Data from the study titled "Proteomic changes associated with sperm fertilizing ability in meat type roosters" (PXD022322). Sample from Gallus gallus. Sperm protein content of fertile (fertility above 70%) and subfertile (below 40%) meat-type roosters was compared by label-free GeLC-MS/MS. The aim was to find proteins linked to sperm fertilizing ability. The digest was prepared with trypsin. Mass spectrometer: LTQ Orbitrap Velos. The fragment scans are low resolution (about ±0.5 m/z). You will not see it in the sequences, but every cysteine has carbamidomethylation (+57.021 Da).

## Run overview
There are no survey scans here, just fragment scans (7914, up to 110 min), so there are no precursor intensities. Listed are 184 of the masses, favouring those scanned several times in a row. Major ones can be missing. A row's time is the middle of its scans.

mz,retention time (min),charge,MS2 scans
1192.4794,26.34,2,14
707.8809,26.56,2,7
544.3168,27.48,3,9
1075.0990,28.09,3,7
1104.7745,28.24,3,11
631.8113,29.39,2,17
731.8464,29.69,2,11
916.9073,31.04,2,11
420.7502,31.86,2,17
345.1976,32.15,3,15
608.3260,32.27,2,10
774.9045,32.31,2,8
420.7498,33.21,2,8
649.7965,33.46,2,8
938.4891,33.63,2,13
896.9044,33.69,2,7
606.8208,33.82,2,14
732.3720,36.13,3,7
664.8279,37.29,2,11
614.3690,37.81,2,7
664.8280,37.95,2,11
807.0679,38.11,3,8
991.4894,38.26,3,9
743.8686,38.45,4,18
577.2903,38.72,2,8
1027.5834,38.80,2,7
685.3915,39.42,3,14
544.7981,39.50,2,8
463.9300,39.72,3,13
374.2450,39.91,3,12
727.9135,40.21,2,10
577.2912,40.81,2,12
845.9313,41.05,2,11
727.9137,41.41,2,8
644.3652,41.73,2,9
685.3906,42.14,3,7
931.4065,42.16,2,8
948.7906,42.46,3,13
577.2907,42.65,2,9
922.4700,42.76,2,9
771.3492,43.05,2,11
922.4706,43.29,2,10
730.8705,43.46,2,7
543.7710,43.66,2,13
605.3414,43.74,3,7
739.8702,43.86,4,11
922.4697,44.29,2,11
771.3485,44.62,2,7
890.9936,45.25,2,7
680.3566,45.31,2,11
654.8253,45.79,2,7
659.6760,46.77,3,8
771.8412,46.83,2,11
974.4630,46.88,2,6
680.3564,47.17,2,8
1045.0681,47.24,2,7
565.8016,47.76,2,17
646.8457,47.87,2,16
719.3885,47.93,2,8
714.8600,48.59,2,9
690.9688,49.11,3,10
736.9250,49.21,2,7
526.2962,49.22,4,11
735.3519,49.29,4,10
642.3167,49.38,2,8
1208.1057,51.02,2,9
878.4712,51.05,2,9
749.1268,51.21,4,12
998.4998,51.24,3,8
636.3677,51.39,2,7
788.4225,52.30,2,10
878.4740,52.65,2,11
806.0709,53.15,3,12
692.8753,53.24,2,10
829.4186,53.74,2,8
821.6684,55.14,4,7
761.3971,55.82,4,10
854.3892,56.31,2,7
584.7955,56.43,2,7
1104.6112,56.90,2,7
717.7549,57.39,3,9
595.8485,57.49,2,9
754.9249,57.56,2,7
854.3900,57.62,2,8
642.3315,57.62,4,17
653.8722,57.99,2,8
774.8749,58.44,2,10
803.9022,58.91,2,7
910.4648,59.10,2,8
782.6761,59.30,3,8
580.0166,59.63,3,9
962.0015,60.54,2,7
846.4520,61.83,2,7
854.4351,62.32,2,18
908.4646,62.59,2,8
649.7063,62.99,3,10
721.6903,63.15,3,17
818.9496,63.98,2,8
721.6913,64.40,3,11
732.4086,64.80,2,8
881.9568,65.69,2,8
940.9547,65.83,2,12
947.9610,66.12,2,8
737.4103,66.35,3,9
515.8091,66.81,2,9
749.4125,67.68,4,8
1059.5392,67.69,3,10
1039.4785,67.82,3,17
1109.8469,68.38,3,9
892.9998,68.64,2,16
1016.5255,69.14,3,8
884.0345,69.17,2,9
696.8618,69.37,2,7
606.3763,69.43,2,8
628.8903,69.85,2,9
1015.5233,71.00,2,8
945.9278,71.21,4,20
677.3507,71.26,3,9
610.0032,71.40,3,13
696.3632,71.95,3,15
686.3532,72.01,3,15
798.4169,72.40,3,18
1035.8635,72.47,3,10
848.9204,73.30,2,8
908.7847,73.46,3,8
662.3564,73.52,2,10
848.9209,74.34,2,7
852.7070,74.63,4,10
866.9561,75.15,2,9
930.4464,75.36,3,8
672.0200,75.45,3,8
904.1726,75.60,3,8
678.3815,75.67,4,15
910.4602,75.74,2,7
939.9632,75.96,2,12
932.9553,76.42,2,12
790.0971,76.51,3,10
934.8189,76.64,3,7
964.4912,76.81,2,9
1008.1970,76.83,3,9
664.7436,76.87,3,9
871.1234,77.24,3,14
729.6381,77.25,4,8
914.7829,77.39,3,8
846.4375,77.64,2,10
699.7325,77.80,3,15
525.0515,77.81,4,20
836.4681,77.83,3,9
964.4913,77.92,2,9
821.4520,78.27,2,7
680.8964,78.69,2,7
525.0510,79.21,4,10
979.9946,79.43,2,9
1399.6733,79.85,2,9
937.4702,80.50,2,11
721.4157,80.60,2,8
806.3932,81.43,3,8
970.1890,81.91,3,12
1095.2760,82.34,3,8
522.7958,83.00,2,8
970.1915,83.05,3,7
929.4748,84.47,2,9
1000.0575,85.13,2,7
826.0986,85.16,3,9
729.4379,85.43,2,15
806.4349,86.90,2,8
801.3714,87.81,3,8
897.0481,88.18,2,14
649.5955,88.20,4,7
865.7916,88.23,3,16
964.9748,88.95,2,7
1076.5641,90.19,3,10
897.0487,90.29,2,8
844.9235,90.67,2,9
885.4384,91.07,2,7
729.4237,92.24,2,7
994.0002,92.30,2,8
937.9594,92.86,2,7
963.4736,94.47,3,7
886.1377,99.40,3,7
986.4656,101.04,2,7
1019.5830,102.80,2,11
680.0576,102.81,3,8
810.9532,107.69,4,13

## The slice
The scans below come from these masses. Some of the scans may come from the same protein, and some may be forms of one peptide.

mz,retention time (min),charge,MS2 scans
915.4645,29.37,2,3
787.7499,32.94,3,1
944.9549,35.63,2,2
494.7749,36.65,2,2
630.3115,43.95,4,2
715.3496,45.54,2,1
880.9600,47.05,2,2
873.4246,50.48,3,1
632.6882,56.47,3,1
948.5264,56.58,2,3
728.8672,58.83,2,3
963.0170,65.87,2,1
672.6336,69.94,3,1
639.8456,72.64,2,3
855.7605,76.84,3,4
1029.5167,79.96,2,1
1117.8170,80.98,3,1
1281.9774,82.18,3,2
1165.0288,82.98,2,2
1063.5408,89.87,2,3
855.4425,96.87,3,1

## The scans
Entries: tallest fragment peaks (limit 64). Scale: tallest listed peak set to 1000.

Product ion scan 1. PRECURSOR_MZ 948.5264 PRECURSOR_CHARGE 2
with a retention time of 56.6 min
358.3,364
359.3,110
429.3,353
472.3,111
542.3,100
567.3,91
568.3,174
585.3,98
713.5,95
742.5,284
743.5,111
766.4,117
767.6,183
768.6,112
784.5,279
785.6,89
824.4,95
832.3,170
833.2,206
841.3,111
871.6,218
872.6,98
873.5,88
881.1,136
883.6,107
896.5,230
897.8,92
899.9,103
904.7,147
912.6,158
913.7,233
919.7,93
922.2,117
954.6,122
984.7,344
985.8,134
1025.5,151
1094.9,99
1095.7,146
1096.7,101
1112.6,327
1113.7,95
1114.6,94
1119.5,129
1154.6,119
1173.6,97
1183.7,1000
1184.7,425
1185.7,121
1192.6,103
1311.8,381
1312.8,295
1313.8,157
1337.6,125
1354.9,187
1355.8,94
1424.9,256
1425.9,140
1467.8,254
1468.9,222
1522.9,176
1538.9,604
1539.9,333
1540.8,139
Peak annotations:
- 358.3: y3+
- 429.3: y4+
- 542.3: y5+
- 742.5: y7+
- 871.6: y8+
- 984.7: y9+
- 1112.6: y10+
- 1183.7: y11+
- 1311.8: y12+
- 1424.9: y13+
- 841.3: y15++
- 472.3: b4+
- 585.3: b5+
- 713.5: b6+
- 784.5: b7+
- 912.6: b8+
- 1025.5: b9+
- 1154.6: b10+
- 1354.9: b12+
- 1467.8: b13+
- 1538.9: b14+
- 1095.7: y10-NH3+
- 567.3: b5-H2O+
- 568.3: b5-NH3+
- 766.4: b7-H2O+
- 767.6: b7-NH3+
- 359.3: y3+ M+1
- 743.5: y7+ M+1
- 768.6: b7-NH3+ M+1
- 785.6: b7+ M+1
- 872.6: y8+ M+1
- 985.8: y9+ M+1
- 1096.7: y10-NH3+ M+1
- 1113.7: y10+ M+1
- 1184.7: y11+ M+1
- 1312.8: y12+ M+1
- 1355.8: b12+ M+1
- 1425.9: y13+ M+1
- 1468.9: b13+ M+1
- 1539.9: b14+ M+1
Candidates, best first:
  TNQQLKAQLESIIAPNK (prob. 99%)
Protein: Axonemal dynein light intermediate polypeptide 1 (DNALI1, A0A8V0Z3P5)

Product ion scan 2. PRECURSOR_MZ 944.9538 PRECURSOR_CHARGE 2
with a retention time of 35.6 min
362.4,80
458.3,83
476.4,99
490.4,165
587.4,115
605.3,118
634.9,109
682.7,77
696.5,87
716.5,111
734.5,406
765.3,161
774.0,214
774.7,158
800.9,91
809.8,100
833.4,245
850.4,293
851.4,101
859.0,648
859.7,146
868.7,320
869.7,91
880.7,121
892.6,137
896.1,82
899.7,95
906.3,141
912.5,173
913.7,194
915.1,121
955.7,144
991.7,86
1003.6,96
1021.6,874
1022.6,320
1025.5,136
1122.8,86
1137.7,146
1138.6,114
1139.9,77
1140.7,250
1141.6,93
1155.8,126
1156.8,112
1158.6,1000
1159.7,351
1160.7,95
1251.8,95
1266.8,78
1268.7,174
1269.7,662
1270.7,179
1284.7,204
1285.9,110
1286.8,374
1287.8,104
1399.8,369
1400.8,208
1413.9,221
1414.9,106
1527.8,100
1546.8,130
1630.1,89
Peak annotations:
- 362.4: y4+
- 476.4: y5+
- 605.3: y6+
- 734.5: y7+
- 833.4: y8+
- 1021.6: y10+
- 1158.6: y11+
- 1286.8: y12+
- 1399.8: y13+
- 1546.8: y14+
- 774.0: y14++
- 809.8: y15++
- 859.0: y16++
- 490.4: b5+
- 868.7: b8+
- 955.7: b9+
- 1155.8: b11+
- 1284.7: b12+
- 1413.9: b13+
- 1527.8: b14+
- 458.3: y5-H2O+
- 587.4: y6-H2O+
- 716.5: y7-H2O+
- 1003.6: y10-H2O+
- 1140.7: y11-H2O+
- 1268.7: y12-H2O+
- 1269.7: y12-NH3+
- 850.4: b8-H2O+
- 1137.7: b11-H2O+
- 1266.8: b12-H2O+
- 869.7: b8+ M+1
- 1022.6: y10+ M+1
- 1141.6: y11-H2O+ M+1
- 1156.8: b11+ M+1
- 1159.7: y11+ M+1
- 1270.7: y12-NH3+ M+1
- 1285.9: b12+ M+1
- 1287.8: y12+ M+1
- 1400.8: y13+ M+1
- 1414.9: b13+ M+1
Candidates, best first:
  GDVAFIQHSTVEENTGGK (prob. 99%)
Protein: Ovotransferrin (P02789)

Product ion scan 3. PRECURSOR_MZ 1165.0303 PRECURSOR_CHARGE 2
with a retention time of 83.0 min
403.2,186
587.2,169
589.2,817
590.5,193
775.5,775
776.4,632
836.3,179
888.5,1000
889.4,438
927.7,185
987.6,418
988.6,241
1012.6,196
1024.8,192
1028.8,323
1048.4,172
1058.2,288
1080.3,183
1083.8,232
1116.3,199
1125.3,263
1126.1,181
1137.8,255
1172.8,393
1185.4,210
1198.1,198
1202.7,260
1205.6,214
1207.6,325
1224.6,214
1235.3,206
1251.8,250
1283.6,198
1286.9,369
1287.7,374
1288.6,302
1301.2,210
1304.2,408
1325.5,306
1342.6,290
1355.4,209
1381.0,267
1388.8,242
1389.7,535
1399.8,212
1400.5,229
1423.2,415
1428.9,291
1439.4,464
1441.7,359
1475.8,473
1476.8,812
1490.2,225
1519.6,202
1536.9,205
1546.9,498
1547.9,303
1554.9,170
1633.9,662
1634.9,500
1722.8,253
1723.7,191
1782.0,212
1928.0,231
Peak annotations:
- 403.2: y3+
- 589.2: y4+
- 775.5: y5+
- 888.5: y6+
- 987.6: y7+
- 1172.8: y9+
- 1287.7: y10+
- 1388.8: y11+
- 1475.8: y12+
- 1546.9: y13+
- 1633.9: y14+
- 1342.6: b13+
- 1441.7: b14+
- 1554.9: b15+
- 836.3: b8-H2O+
- 1722.8: b16-H2O+
- 889.4: y6+ M+1
- 988.6: y7+ M+1
- 1288.6: y10+ M+1
- 1547.9: y13+ M+1
- 1634.9: y14+ M+1
- 1723.7: b16-H2O+ M+1
Candidates, best first:
  TGTECFSASTDGQVLWWDIR (prob. 99%)
Protein: Dynein axonemal intermediate chain 2 (DNAI2, F1NQ70)

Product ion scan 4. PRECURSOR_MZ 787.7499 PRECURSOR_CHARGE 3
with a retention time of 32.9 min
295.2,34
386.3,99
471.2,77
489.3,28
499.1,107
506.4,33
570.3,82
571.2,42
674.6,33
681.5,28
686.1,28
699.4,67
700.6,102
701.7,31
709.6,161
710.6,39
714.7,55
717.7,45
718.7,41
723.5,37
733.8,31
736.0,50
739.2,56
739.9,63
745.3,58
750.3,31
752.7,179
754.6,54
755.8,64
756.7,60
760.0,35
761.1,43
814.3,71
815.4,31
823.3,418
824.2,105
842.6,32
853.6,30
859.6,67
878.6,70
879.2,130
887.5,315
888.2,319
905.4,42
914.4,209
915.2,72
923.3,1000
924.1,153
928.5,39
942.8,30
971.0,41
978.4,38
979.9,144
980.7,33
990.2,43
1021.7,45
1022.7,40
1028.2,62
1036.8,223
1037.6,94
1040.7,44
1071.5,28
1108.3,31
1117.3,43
Peak annotations:
- 1040.7: y9+
- 674.6: y12++
- 823.3: y15++
- 887.5: y16++
- 923.3: y17++
- 979.9: y18++
- 1036.8: y19++
- 386.3: b3-H2O+
- 499.1: b4-H2O+
- 570.3: y10++ or b5-H2O+
- 914.4: y17-H2O++ or y17-NH3++
Candidates, best first:
  ECNLAEVPTHAVVVRPEKANK (prob. 99%)
Protein: Ovotransferrin (P02789)

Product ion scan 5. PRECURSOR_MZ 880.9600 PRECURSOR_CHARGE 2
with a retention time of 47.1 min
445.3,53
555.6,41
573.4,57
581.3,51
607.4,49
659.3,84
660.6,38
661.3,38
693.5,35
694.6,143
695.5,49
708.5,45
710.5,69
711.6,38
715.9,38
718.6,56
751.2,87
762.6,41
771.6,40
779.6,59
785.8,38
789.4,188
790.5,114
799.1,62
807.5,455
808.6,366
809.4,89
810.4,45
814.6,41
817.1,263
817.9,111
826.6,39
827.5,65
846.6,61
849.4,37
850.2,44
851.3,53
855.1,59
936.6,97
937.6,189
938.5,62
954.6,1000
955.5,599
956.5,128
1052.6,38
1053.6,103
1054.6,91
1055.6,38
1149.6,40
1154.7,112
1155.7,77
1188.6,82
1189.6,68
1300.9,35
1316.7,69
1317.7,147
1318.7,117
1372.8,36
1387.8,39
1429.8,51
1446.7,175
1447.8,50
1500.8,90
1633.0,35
Peak annotations:
- 445.3: y4+
- 573.4: y5+
- 710.5: y6+
- 954.6: y8+
- 1053.6: y9+
- 1154.7: y10+
- 1317.7: y11+
- 1446.7: y12+
- 817.1: y13++
- 607.4: b4+
- 807.5: b6+
- 1188.6: b9+
- 1316.7: b10+
- 1387.8: b11+
- 694.6: b11++
- 1500.8: b12+
- 751.2: b12++
- 693.5: y6-NH3+
- 937.6: y8-NH3+
- 1429.8: y12-NH3+
- 789.4: b6-H2O+
- 711.6: y6+ M+1
- 938.5: y8-NH3+ M+1
- 955.5: y8+ M+1
- 1155.7: y10+ M+1
- 1189.6: b9+ M+1
- 1318.7: y11+ M+1
- 1447.8: y12+ M+1
Candidates, best first:
  KWEYTVPFHQALNK (prob. 99%)
Protein: Sugar phosphate phosphatase (CCDC170, A0A8V0XT60)

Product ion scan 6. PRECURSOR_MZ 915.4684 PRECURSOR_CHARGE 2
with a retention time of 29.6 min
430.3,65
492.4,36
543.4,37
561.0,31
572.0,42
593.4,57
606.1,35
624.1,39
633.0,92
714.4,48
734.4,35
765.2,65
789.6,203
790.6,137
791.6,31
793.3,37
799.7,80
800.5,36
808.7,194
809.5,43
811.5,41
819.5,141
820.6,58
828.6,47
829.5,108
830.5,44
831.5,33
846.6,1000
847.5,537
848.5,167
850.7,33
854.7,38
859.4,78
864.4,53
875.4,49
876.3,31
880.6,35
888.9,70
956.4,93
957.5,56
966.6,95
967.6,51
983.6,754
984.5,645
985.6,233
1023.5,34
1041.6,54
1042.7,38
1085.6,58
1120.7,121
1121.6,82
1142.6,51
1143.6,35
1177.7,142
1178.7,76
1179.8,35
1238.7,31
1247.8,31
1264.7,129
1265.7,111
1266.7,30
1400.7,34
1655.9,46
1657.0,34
Peak annotations:
- 430.3: y4+
- 593.4: y5+
- 789.6: y7+
- 846.6: y8+
- 983.6: y9+
- 492.4: y9++
- 1120.7: y10+
- 1177.7: y11+
- 1264.7: y12+
- 633.0: y12++
- 808.7: y15++
- 1041.6: b10+
- 1400.7: b13+
- 1655.9: b16+
- 799.7: y15-H2O++
- 1023.5: b10-H2O+
- 956.4: a9+
- 819.5: a8+ or b16-H2O++
- 829.5: y8-NH3+ or b8-H2O+
- 966.6: y9-NH3+ or b9-H2O+
- 1042.7: b10+ M+1
- 1121.6: y10+ M+1
- 1178.7: y11+ M+1
- 1265.7: y12+ M+1
- 1657.0: b16+ M+1
Candidates, best first:
  ITSTYSGHHGPVYALAR (prob. 99%)
Protein: Dynein axonemal intermediate chain 2 (DNAI2, F1NQ70)

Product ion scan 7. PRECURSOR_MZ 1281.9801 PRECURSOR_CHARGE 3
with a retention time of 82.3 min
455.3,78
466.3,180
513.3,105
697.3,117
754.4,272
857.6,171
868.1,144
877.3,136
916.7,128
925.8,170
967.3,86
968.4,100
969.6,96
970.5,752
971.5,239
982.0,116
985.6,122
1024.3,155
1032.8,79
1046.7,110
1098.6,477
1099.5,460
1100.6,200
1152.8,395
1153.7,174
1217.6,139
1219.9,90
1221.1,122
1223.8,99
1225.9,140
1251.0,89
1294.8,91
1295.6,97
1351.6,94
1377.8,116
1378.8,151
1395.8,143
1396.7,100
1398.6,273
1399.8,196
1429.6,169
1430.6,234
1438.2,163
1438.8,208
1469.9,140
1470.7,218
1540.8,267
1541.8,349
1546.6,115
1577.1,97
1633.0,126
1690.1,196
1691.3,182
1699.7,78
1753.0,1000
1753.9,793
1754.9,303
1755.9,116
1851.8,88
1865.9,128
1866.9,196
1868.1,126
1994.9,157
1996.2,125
Peak annotations:
- 466.3: y3+
- 857.6: y6+
- 985.6: y7+
- 1398.6: y10+
- 1469.9: y11+
- 1540.8: y12+
- 1753.0: y14+
- 1865.9: y15+
- 1994.9: y16+
- 1438.2: y24++
- 513.3: b4+
- 754.4: b6+
- 970.5: b8+
- 1098.6: b9+
- 1294.8: b11+
- 1395.8: b12+
- 868.1: b15++
- 925.8: b16++
- 1152.8: b20++
- 1223.8: b22++
- 1430.6: b25++
- 1690.1: b29++
- 968.4: y7-NH3+
- 1377.8: b12-H2O+
- 1378.8: b12-NH3+
- 916.7: b16-H2O++
- 1046.7: b18++ or y17-H2O++
- 971.5: b8+ M+1
- 1396.7: b12+ M+1
- 1753.9: y14+ M+1
Candidates, best first:
  LRNELQTDKPVTPLEDELPDAALWNQYLDYQR (prob. 99%)
Protein: Sugar phosphate phosphatase (CCDC170, A0A8V0XT60)

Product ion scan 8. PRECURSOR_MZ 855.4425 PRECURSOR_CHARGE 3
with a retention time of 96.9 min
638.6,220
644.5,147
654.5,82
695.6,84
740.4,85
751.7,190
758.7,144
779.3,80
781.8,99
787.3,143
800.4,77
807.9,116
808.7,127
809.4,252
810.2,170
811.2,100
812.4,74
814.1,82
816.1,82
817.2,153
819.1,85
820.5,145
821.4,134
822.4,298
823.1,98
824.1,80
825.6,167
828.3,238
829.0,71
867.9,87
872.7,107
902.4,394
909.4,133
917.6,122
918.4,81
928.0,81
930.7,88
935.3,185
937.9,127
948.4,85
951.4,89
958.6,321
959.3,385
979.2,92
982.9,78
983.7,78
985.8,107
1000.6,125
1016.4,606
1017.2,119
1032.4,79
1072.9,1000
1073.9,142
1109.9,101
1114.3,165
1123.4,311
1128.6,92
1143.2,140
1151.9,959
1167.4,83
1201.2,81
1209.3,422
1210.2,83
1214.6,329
Peak annotations:
- 644.5: y6+
- 1128.6: y10+
- 638.6: y11++
- 751.7: y13++
- 902.4: y15++
- 958.6: y16++
- 1016.4: y17++
- 1072.9: y18++
- 1123.4: y19++
- 1151.9: y20++
- 1209.3: y21++
- 948.4: b8+
- 1109.9: b19++
- 1000.6: y9+ or b17-H2O++
Candidates, best first:
  M(+15.99)DGTLDIWDILFKQNNPSLSLK (prob. 99%)
Protein: Dynein axonemal intermediate chain 2 (DNAI2, F1NQ70)

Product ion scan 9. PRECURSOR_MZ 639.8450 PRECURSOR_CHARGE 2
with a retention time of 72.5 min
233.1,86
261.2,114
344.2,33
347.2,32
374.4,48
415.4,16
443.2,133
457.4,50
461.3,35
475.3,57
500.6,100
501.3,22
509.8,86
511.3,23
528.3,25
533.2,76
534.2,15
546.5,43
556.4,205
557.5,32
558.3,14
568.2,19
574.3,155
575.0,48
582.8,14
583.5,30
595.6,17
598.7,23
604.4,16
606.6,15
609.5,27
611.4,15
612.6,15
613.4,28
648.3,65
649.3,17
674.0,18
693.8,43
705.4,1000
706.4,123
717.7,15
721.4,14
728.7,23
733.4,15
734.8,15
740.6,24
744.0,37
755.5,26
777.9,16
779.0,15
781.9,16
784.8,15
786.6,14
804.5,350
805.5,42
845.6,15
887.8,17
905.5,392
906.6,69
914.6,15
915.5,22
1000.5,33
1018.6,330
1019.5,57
Peak annotations:
- 347.2: y3+
- 533.2: y4+
- 648.3: y5+
- 705.4: y6+
- 804.5: y7+
- 905.5: y8+
- 1018.6: y9+
- 509.8: y9++
- 583.5: y10++
- 261.2: b2+
- 374.4: b3+
- 475.3: b4+
- 574.3: b5+
- 1000.5: y9-H2O+
- 457.4: b4-H2O+
- 556.4: b5-H2O+
- 613.4: b6-H2O+
- 915.5: b8-NH3+
- 233.1: a2+
- 534.2: y4+ M+1
- 557.5: b5-H2O+ M+1
- 649.3: y5+ M+1
- 706.4: y6+ M+1
- 805.5: y7+ M+1
- 906.6: y8+ M+1
- 1019.5: y9+ M+1
Candidates, best first:
  IFLTVGDWTAR (prob. 99%)
Protein: Dynein axonemal intermediate chain 2 (DNAI2, F1NQ70)

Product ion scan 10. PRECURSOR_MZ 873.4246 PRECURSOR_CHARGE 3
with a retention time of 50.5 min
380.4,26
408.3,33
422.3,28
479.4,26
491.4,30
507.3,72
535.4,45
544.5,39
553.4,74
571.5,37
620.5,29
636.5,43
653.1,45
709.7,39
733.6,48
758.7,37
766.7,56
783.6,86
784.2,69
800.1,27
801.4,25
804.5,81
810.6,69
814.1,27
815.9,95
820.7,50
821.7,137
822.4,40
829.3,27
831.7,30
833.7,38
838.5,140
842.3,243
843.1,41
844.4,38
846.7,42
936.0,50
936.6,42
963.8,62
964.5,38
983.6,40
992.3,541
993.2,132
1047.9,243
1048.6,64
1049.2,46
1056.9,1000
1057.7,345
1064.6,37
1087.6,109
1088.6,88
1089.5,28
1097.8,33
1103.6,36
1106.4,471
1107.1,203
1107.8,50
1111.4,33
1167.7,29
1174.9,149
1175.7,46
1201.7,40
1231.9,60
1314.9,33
Peak annotations:
- 491.4: y4+
- 620.5: y5+
- 1087.6: y9+
- 1201.7: y10+
- 842.3: y14++
- 992.3: y17++
- 1056.9: y18++
- 1106.4: y19++
- 1174.9: y20++
- 783.6: y20+++
- 821.7: y21+++
- 408.3: b4+
- 507.3: b5+
- 636.5: b6+
- 936.6: b9+
- 1064.6: b19++
- 1047.9: y18-H2O++ or y18-NH3++
- 1088.6: y9+ M+1
Candidates, best first:
  GVNHVEGGWPRDINPQELEQTSR (prob. 99%)
Protein: Dynein axonemal intermediate chain 2 (DNAI2, F1NQ70)

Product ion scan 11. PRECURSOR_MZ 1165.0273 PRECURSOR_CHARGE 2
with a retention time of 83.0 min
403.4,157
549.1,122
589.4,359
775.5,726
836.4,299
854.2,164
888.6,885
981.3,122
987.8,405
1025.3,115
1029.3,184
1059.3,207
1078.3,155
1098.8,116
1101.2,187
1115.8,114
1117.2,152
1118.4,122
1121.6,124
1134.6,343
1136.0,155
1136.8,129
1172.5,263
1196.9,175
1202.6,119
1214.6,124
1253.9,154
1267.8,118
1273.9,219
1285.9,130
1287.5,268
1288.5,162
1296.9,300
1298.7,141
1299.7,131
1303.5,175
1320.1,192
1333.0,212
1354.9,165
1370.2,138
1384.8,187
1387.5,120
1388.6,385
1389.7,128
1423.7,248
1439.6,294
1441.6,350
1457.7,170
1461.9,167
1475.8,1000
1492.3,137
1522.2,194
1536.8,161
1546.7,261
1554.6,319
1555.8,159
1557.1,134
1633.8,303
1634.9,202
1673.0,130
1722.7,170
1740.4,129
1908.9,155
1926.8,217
Same precursor as scan 3 and at about the same time. The peaks in common include that scan's y6+, y7+, y9+, y10+, y11+, y12+, y13+ and y14+.
Peak annotations:
- 403.4: y3+
- 589.4: y4+
- 775.5: y5+
- 888.6: y6+
- 987.8: y7+
- 1115.8: y8+
- 1172.5: y9+
- 1287.5: y10+
- 1388.6: y11+
- 1475.8: y12+
- 1546.7: y13+
- 1633.8: y14+
- 549.1: b5+
- 854.2: b8+
- 1214.6: b12+
- 1441.6: b14+
- 1554.6: b15+
- 1926.8: b17+
- 1457.7: y12-H2O+
- 836.4: b8-H2O+
- 1423.7: b14-H2O+
- 1536.8: b15-H2O+
- 1722.7: b16-H2O+
- 1908.9: b17-H2O+
- 1288.5: y10+ M+1
- 1389.7: y11+ M+1
- 1555.8: b15+ M+1
- 1634.9: y14+ M+1
Candidates, best first:
  TGTECFSASTDGQVLWWDIR (prob. 99%)
Protein: Dynein axonemal intermediate chain 2 (DNAI2, F1NQ70)

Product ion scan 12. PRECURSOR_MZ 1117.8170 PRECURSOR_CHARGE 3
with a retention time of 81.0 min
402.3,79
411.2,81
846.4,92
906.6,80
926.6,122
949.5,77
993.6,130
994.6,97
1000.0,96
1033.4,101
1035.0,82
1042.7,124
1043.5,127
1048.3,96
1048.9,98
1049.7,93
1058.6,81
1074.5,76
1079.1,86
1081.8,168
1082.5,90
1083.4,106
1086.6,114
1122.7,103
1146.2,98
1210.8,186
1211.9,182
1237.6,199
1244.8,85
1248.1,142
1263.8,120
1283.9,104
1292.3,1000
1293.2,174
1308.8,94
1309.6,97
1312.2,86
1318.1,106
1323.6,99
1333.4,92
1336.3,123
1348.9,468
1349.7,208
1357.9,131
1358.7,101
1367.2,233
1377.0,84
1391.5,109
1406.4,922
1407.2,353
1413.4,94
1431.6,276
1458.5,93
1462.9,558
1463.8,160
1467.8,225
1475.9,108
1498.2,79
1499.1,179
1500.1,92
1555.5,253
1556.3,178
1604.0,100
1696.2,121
Peak annotations:
- 402.3: y4+
- 846.4: y8+
- 993.6: y9+
- 1122.7: y10+
- 1237.6: y11+
- 926.6: y16++
- 1000.0: y17++
- 1081.8: y18++
- 1146.2: y19++
- 1210.8: y20++
- 1292.3: y21++
- 1348.9: y22++
- 1406.4: y23++
- 1462.9: y24++
- 1498.2: y25++
- 1555.5: y26++
- 1318.1: b21++
- 1475.9: b24++
- 411.2: b4-NH3+
- 1043.5: b9-H2O+
- 1048.9: b17-H2O++
- 994.6: y9+ M+1
Candidates, best first:
  QNNAIDIYEEYFREEEADEFEDEAPSAK (prob. 99%)
Protein: Dynein axonemal intermediate chain 2 (DNAI2, F1NQ70)

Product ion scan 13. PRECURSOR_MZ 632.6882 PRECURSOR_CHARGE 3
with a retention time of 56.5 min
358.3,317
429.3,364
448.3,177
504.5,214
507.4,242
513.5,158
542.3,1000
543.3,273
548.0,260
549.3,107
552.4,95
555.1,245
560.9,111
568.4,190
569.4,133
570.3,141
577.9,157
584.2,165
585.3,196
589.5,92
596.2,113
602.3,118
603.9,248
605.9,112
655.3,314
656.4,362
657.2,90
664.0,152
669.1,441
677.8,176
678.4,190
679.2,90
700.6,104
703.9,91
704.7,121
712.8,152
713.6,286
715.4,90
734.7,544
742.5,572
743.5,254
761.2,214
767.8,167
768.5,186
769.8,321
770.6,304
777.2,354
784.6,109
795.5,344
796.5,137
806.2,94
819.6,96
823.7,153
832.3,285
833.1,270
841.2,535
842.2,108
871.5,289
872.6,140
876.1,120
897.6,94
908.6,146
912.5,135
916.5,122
The same neutral mass as scan 1, in a different charge state and at about the same time. Shared peaks include that scan's b5+, b8+, y3+, y4+, y5+, y7+, y8+ and y15++.
Peak annotations:
- 358.3: y3+
- 429.3: y4+
- 542.3: y5+
- 655.3: y6+
- 742.5: y7+
- 871.5: y8+
- 656.4: y12++
- 777.2: y14++
- 841.2: y15++
- 585.3: b5+
- 912.5: b8+
- 513.5: b9++
- 577.9: b10++
- 677.8: b12++
- 734.7: b13++
- 769.8: b14++
- 669.1: b12-H2O++
- 543.3: y5+ M+1
- 743.5: y7+ M+1
- 872.6: y8+ M+1
Candidates, best first:
  TNQQLKAQLESIIAPNK (prob. 99%)
Protein: Axonemal dynein light intermediate polypeptide 1 (DNALI1, A0A8V0Z3P5)

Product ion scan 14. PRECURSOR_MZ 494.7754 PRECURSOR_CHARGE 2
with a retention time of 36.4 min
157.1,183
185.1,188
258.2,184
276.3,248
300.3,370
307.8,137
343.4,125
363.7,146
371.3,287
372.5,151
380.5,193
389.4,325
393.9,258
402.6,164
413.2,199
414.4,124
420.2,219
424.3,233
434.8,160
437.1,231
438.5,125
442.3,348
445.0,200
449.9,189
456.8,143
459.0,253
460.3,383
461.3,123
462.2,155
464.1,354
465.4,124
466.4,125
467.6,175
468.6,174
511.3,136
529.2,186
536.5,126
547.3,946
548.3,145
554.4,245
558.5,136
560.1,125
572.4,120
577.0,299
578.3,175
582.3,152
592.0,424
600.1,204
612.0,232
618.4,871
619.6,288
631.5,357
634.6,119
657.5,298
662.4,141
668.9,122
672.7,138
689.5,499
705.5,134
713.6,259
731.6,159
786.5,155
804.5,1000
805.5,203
Peak annotations:
- 276.3: y2+
- 389.4: y3+
- 460.3: y4+
- 547.3: y5+
- 618.4: y6+
- 689.5: y7+
- 804.5: y8+
- 185.1: b2+
- 300.3: b3+
- 371.3: b4+
- 442.3: b5+
- 529.2: b6+
- 713.6: b8+
- 424.3: b5-H2O+
- 511.3: b6-H2O+
- 582.3: b7-H2O+
- 157.1: a2+ or y1-H2O+
- 461.3: y4+ M+1
- 548.3: y5+ M+1
- 805.5: y8+ M+1
Candidates, best first:
  ALDAASAITR (prob. 99%)
Protein: Receptor expression-enhancing protein (REEP6, A0A8V1ABZ7)

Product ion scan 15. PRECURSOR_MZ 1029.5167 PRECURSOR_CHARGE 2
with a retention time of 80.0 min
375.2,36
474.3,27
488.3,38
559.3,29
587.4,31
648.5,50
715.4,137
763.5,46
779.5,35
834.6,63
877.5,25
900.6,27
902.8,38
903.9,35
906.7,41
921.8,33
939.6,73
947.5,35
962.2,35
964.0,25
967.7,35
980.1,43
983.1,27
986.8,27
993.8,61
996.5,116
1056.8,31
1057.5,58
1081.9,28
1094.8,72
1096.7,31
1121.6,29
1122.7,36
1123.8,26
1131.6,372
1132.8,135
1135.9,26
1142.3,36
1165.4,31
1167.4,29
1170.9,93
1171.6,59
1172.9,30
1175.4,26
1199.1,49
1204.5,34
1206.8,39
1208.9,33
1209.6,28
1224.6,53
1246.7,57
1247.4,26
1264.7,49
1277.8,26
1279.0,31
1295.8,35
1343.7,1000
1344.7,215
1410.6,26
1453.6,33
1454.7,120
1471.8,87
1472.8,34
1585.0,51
Peak annotations:
- 648.5: y5+
- 763.5: y6+
- 834.6: y7+
- 947.5: y8+
- 1131.6: y10+
- 1246.7: y11+
- 1343.7: y12+
- 1471.8: y13+
- 1585.0: y14+
- 980.1: y17++
- 474.3: b4+
- 587.4: b5+
- 715.4: b6+
- 1224.6: b11+
- 1410.6: b13+
- 1454.7: y13-NH3+
- 1206.8: b11-H2O+
- 1277.8: b12-H2O+
- 559.3: a5+
- 996.5: a9+
- 1132.8: y10+ M+1
- 1344.7: y12+ M+1
- 1472.8: y13+ M+1
Candidates, best first:
  VCVDIQPDPSLADNFVLR (prob. 99%)
Protein: Dynein axonemal intermediate chain 2 (DNAI2, F1NQ70)

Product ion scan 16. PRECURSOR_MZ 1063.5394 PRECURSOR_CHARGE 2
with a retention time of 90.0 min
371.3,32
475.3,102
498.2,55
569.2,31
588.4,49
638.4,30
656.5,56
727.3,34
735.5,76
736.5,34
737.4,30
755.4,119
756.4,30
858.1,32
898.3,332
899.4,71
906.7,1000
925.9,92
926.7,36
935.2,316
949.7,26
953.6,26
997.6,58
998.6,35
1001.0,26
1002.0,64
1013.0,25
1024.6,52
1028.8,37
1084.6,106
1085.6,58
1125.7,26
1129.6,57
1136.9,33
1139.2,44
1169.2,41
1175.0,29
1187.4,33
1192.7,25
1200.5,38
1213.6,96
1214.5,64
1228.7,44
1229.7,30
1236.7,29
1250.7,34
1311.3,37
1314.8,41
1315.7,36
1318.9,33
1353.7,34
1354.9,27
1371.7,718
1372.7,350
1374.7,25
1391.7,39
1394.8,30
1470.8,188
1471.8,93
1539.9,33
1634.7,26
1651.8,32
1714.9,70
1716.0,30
Peak annotations:
- 475.3: y4+
- 588.4: y5+
- 735.5: y6+
- 898.3: y7+
- 997.6: y8+
- 1084.6: y9+
- 1213.6: y10+
- 1314.8: y11+
- 1371.7: y12+
- 1470.8: y13+
- 1714.9: y15+
- 858.1: y15++
- 906.7: y16++
- 935.2: y17++
- 656.5: b6+
- 755.4: b7+
- 1129.6: b11+
- 1228.7: b12+
- 1391.7: b13+
- 1651.8: b15+
- 371.3: y3-NH3+
- 1353.7: y12-H2O+
- 925.9: y17-H2O++
- 638.4: b6-H2O+
- 1024.6: b10-H2O+
- 736.5: y6+ M+1
- 756.4: b7+ M+1
- 899.4: y7+ M+1
- 998.6: y8+ M+1
- 1085.6: y9+ M+1
- 1214.5: y10+ M+1
- 1229.7: b12+ M+1
- 1315.7: y11+ M+1
- 1354.9: y12-H2O+ M+1
- 1372.7: y12+ M+1
- 1471.8: y13+ M+1
- 1716.0: y15+ M+1
Candidates, best first:
  AWGPPFVGTESVYFLSVNR (prob. 99%)
Protein: Succinyl-CoA:glutarate-CoA transferase (SUGCT, A0A8V0ZBX3)

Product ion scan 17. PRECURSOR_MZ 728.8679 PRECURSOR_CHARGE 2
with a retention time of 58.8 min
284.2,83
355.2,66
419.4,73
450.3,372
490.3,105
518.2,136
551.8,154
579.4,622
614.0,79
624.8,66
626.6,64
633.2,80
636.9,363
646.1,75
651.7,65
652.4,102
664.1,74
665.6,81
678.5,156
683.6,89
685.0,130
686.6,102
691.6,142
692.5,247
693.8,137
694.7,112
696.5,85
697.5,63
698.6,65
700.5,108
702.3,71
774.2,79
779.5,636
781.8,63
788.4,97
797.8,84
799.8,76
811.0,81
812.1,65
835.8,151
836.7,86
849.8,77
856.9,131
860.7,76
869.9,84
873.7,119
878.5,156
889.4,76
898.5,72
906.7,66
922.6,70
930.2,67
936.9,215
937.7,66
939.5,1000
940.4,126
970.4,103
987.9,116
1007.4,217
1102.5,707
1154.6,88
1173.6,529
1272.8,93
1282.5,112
Peak annotations:
- 450.3: y3+
- 579.4: y4+
- 692.5: y5+
- 779.5: y6+
- 939.5: y7+
- 1102.5: y8+
- 551.8: y8++
- 1173.6: y9+
- 1272.8: y10+
- 636.9: y10++
- 284.2: b3+
- 355.2: b4+
- 518.2: b5+
- 678.5: b6+
- 878.5: b8+
- 1007.4: b9+
- 1154.6: b10+
- 1282.5: b11+
- 922.6: y7-NH3+
- 490.3: a5+
- 940.4: y7+ M+1
Candidates, best first:
  LAVAYCSLEFQR (prob. 99%)
Protein: Dynein axonemal intermediate chain 2 (DNAI2, F1NQ70)

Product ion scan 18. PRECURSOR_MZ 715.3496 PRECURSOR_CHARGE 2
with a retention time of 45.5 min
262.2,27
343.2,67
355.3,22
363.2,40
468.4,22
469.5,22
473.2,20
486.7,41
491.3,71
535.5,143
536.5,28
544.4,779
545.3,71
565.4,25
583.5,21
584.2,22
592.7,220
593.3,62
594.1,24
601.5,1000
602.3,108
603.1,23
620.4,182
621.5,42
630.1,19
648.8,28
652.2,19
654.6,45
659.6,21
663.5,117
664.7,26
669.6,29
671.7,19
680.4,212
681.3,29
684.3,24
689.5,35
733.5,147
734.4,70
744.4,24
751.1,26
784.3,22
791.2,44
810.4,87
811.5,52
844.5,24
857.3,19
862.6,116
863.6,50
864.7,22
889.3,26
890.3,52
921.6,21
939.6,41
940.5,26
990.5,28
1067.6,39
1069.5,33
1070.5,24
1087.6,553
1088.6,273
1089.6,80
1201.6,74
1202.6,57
Compared with scan 10, this peptide measures about 1188.57 Da lighter. Shared peaks include scan 10's y4+, y5+, y9+ and y10+.
Peak annotations:
- 262.2: y2+
- 363.2: y3+
- 491.3: y4+
- 620.4: y5+
- 733.5: y6+
- 862.6: y7+
- 990.5: y8+
- 1087.6: y9+
- 544.4: y9++
- 1201.6: y10+
- 601.5: y10++
- 343.2: b3+
- 810.4: b7+
- 939.6: b8+
- 1067.6: b9+
- 844.5: y7-H2O+
- 1069.5: y9-H2O+
- 535.5: y9-H2O++
- 680.4: b6-NH3+
- 621.5: y5+ M+1
- 681.3: b6-NH3+ M+1
- 734.4: y6+ M+1
- 811.5: b7+ M+1
- 863.6: y7+ M+1
- 940.5: b8+ M+1
- 1088.6: y9+ M+1
- 1202.6: y10+ M+1
Candidates, best first:
  DINPQELEQTSR (prob. 99%)
Protein: Dynein axonemal intermediate chain 2 (DNAI2, F1NQ70)

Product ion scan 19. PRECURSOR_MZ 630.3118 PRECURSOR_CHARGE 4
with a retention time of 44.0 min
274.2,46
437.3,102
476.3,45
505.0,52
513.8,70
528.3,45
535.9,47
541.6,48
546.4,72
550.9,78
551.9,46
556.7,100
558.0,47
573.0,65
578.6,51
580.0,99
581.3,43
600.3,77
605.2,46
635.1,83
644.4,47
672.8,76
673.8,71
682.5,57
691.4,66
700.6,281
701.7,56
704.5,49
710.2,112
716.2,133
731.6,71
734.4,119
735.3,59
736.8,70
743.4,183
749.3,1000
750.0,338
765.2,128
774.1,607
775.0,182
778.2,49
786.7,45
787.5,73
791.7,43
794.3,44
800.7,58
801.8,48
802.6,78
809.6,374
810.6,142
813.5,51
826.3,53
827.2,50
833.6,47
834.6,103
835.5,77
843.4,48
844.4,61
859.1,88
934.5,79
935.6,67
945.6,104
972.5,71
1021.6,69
Relative to scan 2, this peptide measures about 629.33 Da heavier. Recurring here: scan 2's y5+, y7+, y10+, y14++, y15++ and y16++.
Peak annotations:
- 476.3: y5+
- 734.4: y7+
- 934.5: y9+
- 1021.6: y10+
- 580.0: y11++
- 700.6: y13++
- 774.1: y14++
- 809.6: y15++
- 859.1: y16++
- 274.2: b2+
- 972.5: b9+
- 635.1: y12-H2O++
- 765.2: y14-H2O++
- 710.2: y20-H2O+++
- 834.6: b15-H2O++
- 716.2: y20+++ or y7-H2O+
- 749.3: b13++ or y21+++
- 735.3: y7+ M+1
Candidates, best first:
  CLVEKGDVAFIQHSTVEENTGGK (prob. 99%)
Protein: Ovotransferrin (P02789)

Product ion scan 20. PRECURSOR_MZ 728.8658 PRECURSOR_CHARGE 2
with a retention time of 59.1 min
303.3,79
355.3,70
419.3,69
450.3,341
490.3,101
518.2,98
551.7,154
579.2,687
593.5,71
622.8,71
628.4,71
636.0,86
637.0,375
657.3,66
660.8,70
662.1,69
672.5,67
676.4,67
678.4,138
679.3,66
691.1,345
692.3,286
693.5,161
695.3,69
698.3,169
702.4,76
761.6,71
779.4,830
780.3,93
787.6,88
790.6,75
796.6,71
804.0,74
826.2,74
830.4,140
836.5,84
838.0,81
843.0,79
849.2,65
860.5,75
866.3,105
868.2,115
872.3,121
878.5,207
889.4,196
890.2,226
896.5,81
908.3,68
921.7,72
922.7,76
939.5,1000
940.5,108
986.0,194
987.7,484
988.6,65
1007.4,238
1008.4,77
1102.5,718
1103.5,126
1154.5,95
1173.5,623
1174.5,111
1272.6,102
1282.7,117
Same precursor as scan 17 and at about the same time. Shared peaks include scan 17's y5+, y6+, y7+, y8+, y8++, y9+, y10+ and y10++.
Peak annotations:
- 303.3: y2+
- 450.3: y3+
- 579.2: y4+
- 692.3: y5+
- 779.4: y6+
- 939.5: y7+
- 1102.5: y8+
- 551.7: y8++
- 1173.5: y9+
- 1272.6: y10+
- 637.0: y10++
- 672.5: y11++
- 355.3: b4+
- 518.2: b5+
- 678.4: b6+
- 878.5: b8+
- 1007.4: b9+
- 1154.5: b10+
- 1282.7: b11+
- 860.5: b8-H2O+
- 490.3: a5+
- 679.3: b6+ M+1
- 693.5: y5+ M+1
- 780.3: y6+ M+1
- 940.5: y7+ M+1
- 1008.4: b9+ M+1
- 1103.5: y8+ M+1
- 1174.5: y9+ M+1
Candidates, best first:
  LAVAYCSLEFQR (prob. 99%)
Protein: Dynein axonemal intermediate chain 2 (DNAI2, F1NQ70)

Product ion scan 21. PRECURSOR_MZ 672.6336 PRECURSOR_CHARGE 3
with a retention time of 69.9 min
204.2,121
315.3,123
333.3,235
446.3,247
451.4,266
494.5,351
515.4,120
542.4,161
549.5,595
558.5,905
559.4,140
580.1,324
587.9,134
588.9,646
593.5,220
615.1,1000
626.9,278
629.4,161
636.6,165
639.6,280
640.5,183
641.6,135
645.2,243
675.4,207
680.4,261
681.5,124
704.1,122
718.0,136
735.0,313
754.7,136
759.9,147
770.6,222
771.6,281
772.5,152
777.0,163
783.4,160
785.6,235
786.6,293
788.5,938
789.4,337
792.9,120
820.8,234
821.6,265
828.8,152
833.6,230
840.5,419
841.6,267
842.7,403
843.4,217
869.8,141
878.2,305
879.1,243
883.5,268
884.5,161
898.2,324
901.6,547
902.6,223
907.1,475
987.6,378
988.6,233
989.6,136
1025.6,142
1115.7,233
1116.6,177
Peak annotations:
- 204.2: y2+
- 333.3: y3+
- 446.3: y4+
- 593.5: y5+
- 680.4: y6+
- 840.5: y7+
- 987.6: y8+
- 494.5: y8++
- 1115.7: y9+
- 558.5: y9++
- 615.1: y10++
- 878.2: y15++
- 675.4: b6+
- 788.5: b7+
- 901.6: b8+
- 451.4: b8++
- 515.4: b9++
- 588.9: b10++
- 842.7: b14++
- 907.1: b15++
- 315.3: y3-H2O+
- 883.5: b8-H2O+
- 580.1: b10-H2O++
- 777.0: b13-H2O++
- 833.6: b14-H2O++
- 898.2: b15-H2O++
- 681.5: y6+ M+1
- 789.4: b7+ M+1
- 841.6: y7+ M+1
- 884.5: b8-H2O+ M+1
- 902.6: b8+ M+1
- 988.6: y8+ M+1
- 1116.6: y9+ M+1
Candidates, best first:
  TCNPSDILQM(+15.99)CSFLEGK (prob. 99%)
Protein: Ovotransferrin (P02789)

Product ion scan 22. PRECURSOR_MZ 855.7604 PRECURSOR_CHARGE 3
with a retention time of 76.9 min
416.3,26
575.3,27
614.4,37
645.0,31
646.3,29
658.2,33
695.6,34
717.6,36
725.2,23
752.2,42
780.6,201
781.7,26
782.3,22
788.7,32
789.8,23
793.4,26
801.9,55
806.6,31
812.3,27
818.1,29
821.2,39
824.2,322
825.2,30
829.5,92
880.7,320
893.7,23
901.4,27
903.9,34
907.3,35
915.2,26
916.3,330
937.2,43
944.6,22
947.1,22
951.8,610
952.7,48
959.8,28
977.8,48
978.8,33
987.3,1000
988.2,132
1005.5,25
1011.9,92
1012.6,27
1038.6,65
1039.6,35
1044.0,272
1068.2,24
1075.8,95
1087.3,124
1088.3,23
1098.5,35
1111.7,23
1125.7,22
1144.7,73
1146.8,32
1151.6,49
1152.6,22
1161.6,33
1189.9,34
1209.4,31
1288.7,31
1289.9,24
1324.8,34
Peak annotations:
- 614.4: y6+
- 1038.6: y10+
- 1151.6: y11+
- 1288.7: y12+
- 780.6: y15++
- 824.2: y16++
- 880.7: y17++
- 916.3: y18++
- 951.8: y19++
- 987.3: y20++
- 1044.0: y21++
- 1087.3: y22++
- 1144.7: y23++
- 1146.8: b24++
- 575.3: b6-H2O+
- 646.3: b7-H2O+
- 1039.6: y10+ M+1
- 1152.6: y11+ M+1
- 1289.9: y12+ M+1
Candidates, best first:
  GGYDSIAAAISGLTHITGHEGGEPVR (prob. 99%)
Protein: Succinyl-CoA:glutarate-CoA transferase (SUGCT, A0A8V0ZBX3)

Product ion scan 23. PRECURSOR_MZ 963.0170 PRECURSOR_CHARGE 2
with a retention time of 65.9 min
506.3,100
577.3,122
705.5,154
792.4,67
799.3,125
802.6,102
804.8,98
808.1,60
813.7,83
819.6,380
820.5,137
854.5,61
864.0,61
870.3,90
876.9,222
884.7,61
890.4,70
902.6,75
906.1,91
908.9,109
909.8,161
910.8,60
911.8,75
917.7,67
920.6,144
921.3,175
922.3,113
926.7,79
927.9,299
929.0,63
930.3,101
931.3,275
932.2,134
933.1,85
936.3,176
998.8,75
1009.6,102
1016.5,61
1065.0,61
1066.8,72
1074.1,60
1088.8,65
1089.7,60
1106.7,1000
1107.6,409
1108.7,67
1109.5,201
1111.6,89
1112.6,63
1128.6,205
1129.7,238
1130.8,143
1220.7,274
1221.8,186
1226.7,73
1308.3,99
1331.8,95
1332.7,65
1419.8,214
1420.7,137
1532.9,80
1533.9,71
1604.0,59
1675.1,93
Peak annotations:
- 799.3: y7+
- 1009.6: y9+
- 1106.7: y10+
- 1220.7: y11+
- 1419.8: y13+
- 1675.1: y16+
- 506.3: b5+
- 577.3: b6+
- 705.5: b7+
- 819.6: b8+
- 1088.8: y10-H2O+
- 1331.8: y12-NH3+
- 802.6: b8-NH3+ or y15++
- 820.5: b8+ M+1
- 1107.6: y10+ M+1
- 1221.8: y11+ M+1
- 1332.7: y12-NH3+ M+1
- 1420.7: y13+ M+1
Candidates, best first:
  IHAALAQNPPIGSFDVFK (prob. 99%)
Protein: Sugar phosphate phosphatase (CCDC170, A0A8V0XT60)

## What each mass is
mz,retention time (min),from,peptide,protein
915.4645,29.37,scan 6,ITSTYSGHHGPVYALAR,DNAI2
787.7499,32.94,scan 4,ECNLAEVPTHAVVVRPEKANK,Ovotransferrin (P02789)
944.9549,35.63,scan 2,GDVAFIQHSTVEENTGGK,Ovotransferrin (P02789)
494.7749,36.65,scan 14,ALDAASAITR,REEP6
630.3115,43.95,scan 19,CLVEKGDVAFIQHSTVEENTGGK,Ovotransferrin (P02789)
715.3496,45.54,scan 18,DINPQELEQTSR,DNAI2
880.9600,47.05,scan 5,KWEYTVPFHQALNK,CCDC170
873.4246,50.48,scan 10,GVNHVEGGWPRDINPQELEQTSR,DNAI2
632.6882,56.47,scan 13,TNQQLKAQLESIIAPNK,DNALI1
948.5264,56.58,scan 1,TNQQLKAQLESIIAPNK,DNALI1
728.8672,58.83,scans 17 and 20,LAVAYCSLEFQR,DNAI2
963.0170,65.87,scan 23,IHAALAQNPPIGSFDVFK,CCDC170
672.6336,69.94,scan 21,TCNPSDILQM(+15.99)CSFLEGK,Ovotransferrin (P02789)
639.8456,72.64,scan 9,IFLTVGDWTAR,DNAI2
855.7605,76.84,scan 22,GGYDSIAAAISGLTHITGHEGGEPVR,SUGCT
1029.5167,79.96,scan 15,VCVDIQPDPSLADNFVLR,DNAI2
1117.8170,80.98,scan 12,QNNAIDIYEEYFREEEADEFEDEAPSAK,DNAI2
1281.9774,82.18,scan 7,LRNELQTDKPVTPLEDELPDAALWNQYLDYQR,CCDC170
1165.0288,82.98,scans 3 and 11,TGTECFSASTDGQVLWWDIR,DNAI2
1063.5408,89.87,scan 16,AWGPPFVGTESVYFLSVNR,SUGCT
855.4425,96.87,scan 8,M(+15.99)DGTLDIWDILFKQNNPSLSLK,DNAI2

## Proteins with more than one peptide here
- Scans 2, 4, 19 and 21: 4 peptides of Ovotransferrin (P02789). These scans cover residues 549-571, 602-622 and 689-705 of its 705 residues.
- Scans 3, 6, 8, 9, 10, 11, 12, 15, 17, 18 and 20: 9 peptides of Dynein axonemal intermediate chain 2 (DNAI2, F1NQ70). These scans cover residues 27-44, 73-95, 123-150, 178-189, 276-295, 356-372, 379-389 and 428-449 of its 608 residues.
- Scans 5, 7 and 23: 3 peptides of Sugar phosphate phosphatase (CCDC170, A0A8V0XT60). These scans cover residues 65-96, 123-140 and 377-390 of its 440 residues.
- Scans 16 and 22: 2 peptides of Succinyl-CoA:glutarate-CoA transferase (SUGCT, A0A8V0ZBX3). These scans cover residues 99-117 and 189-214 of its 487 residues.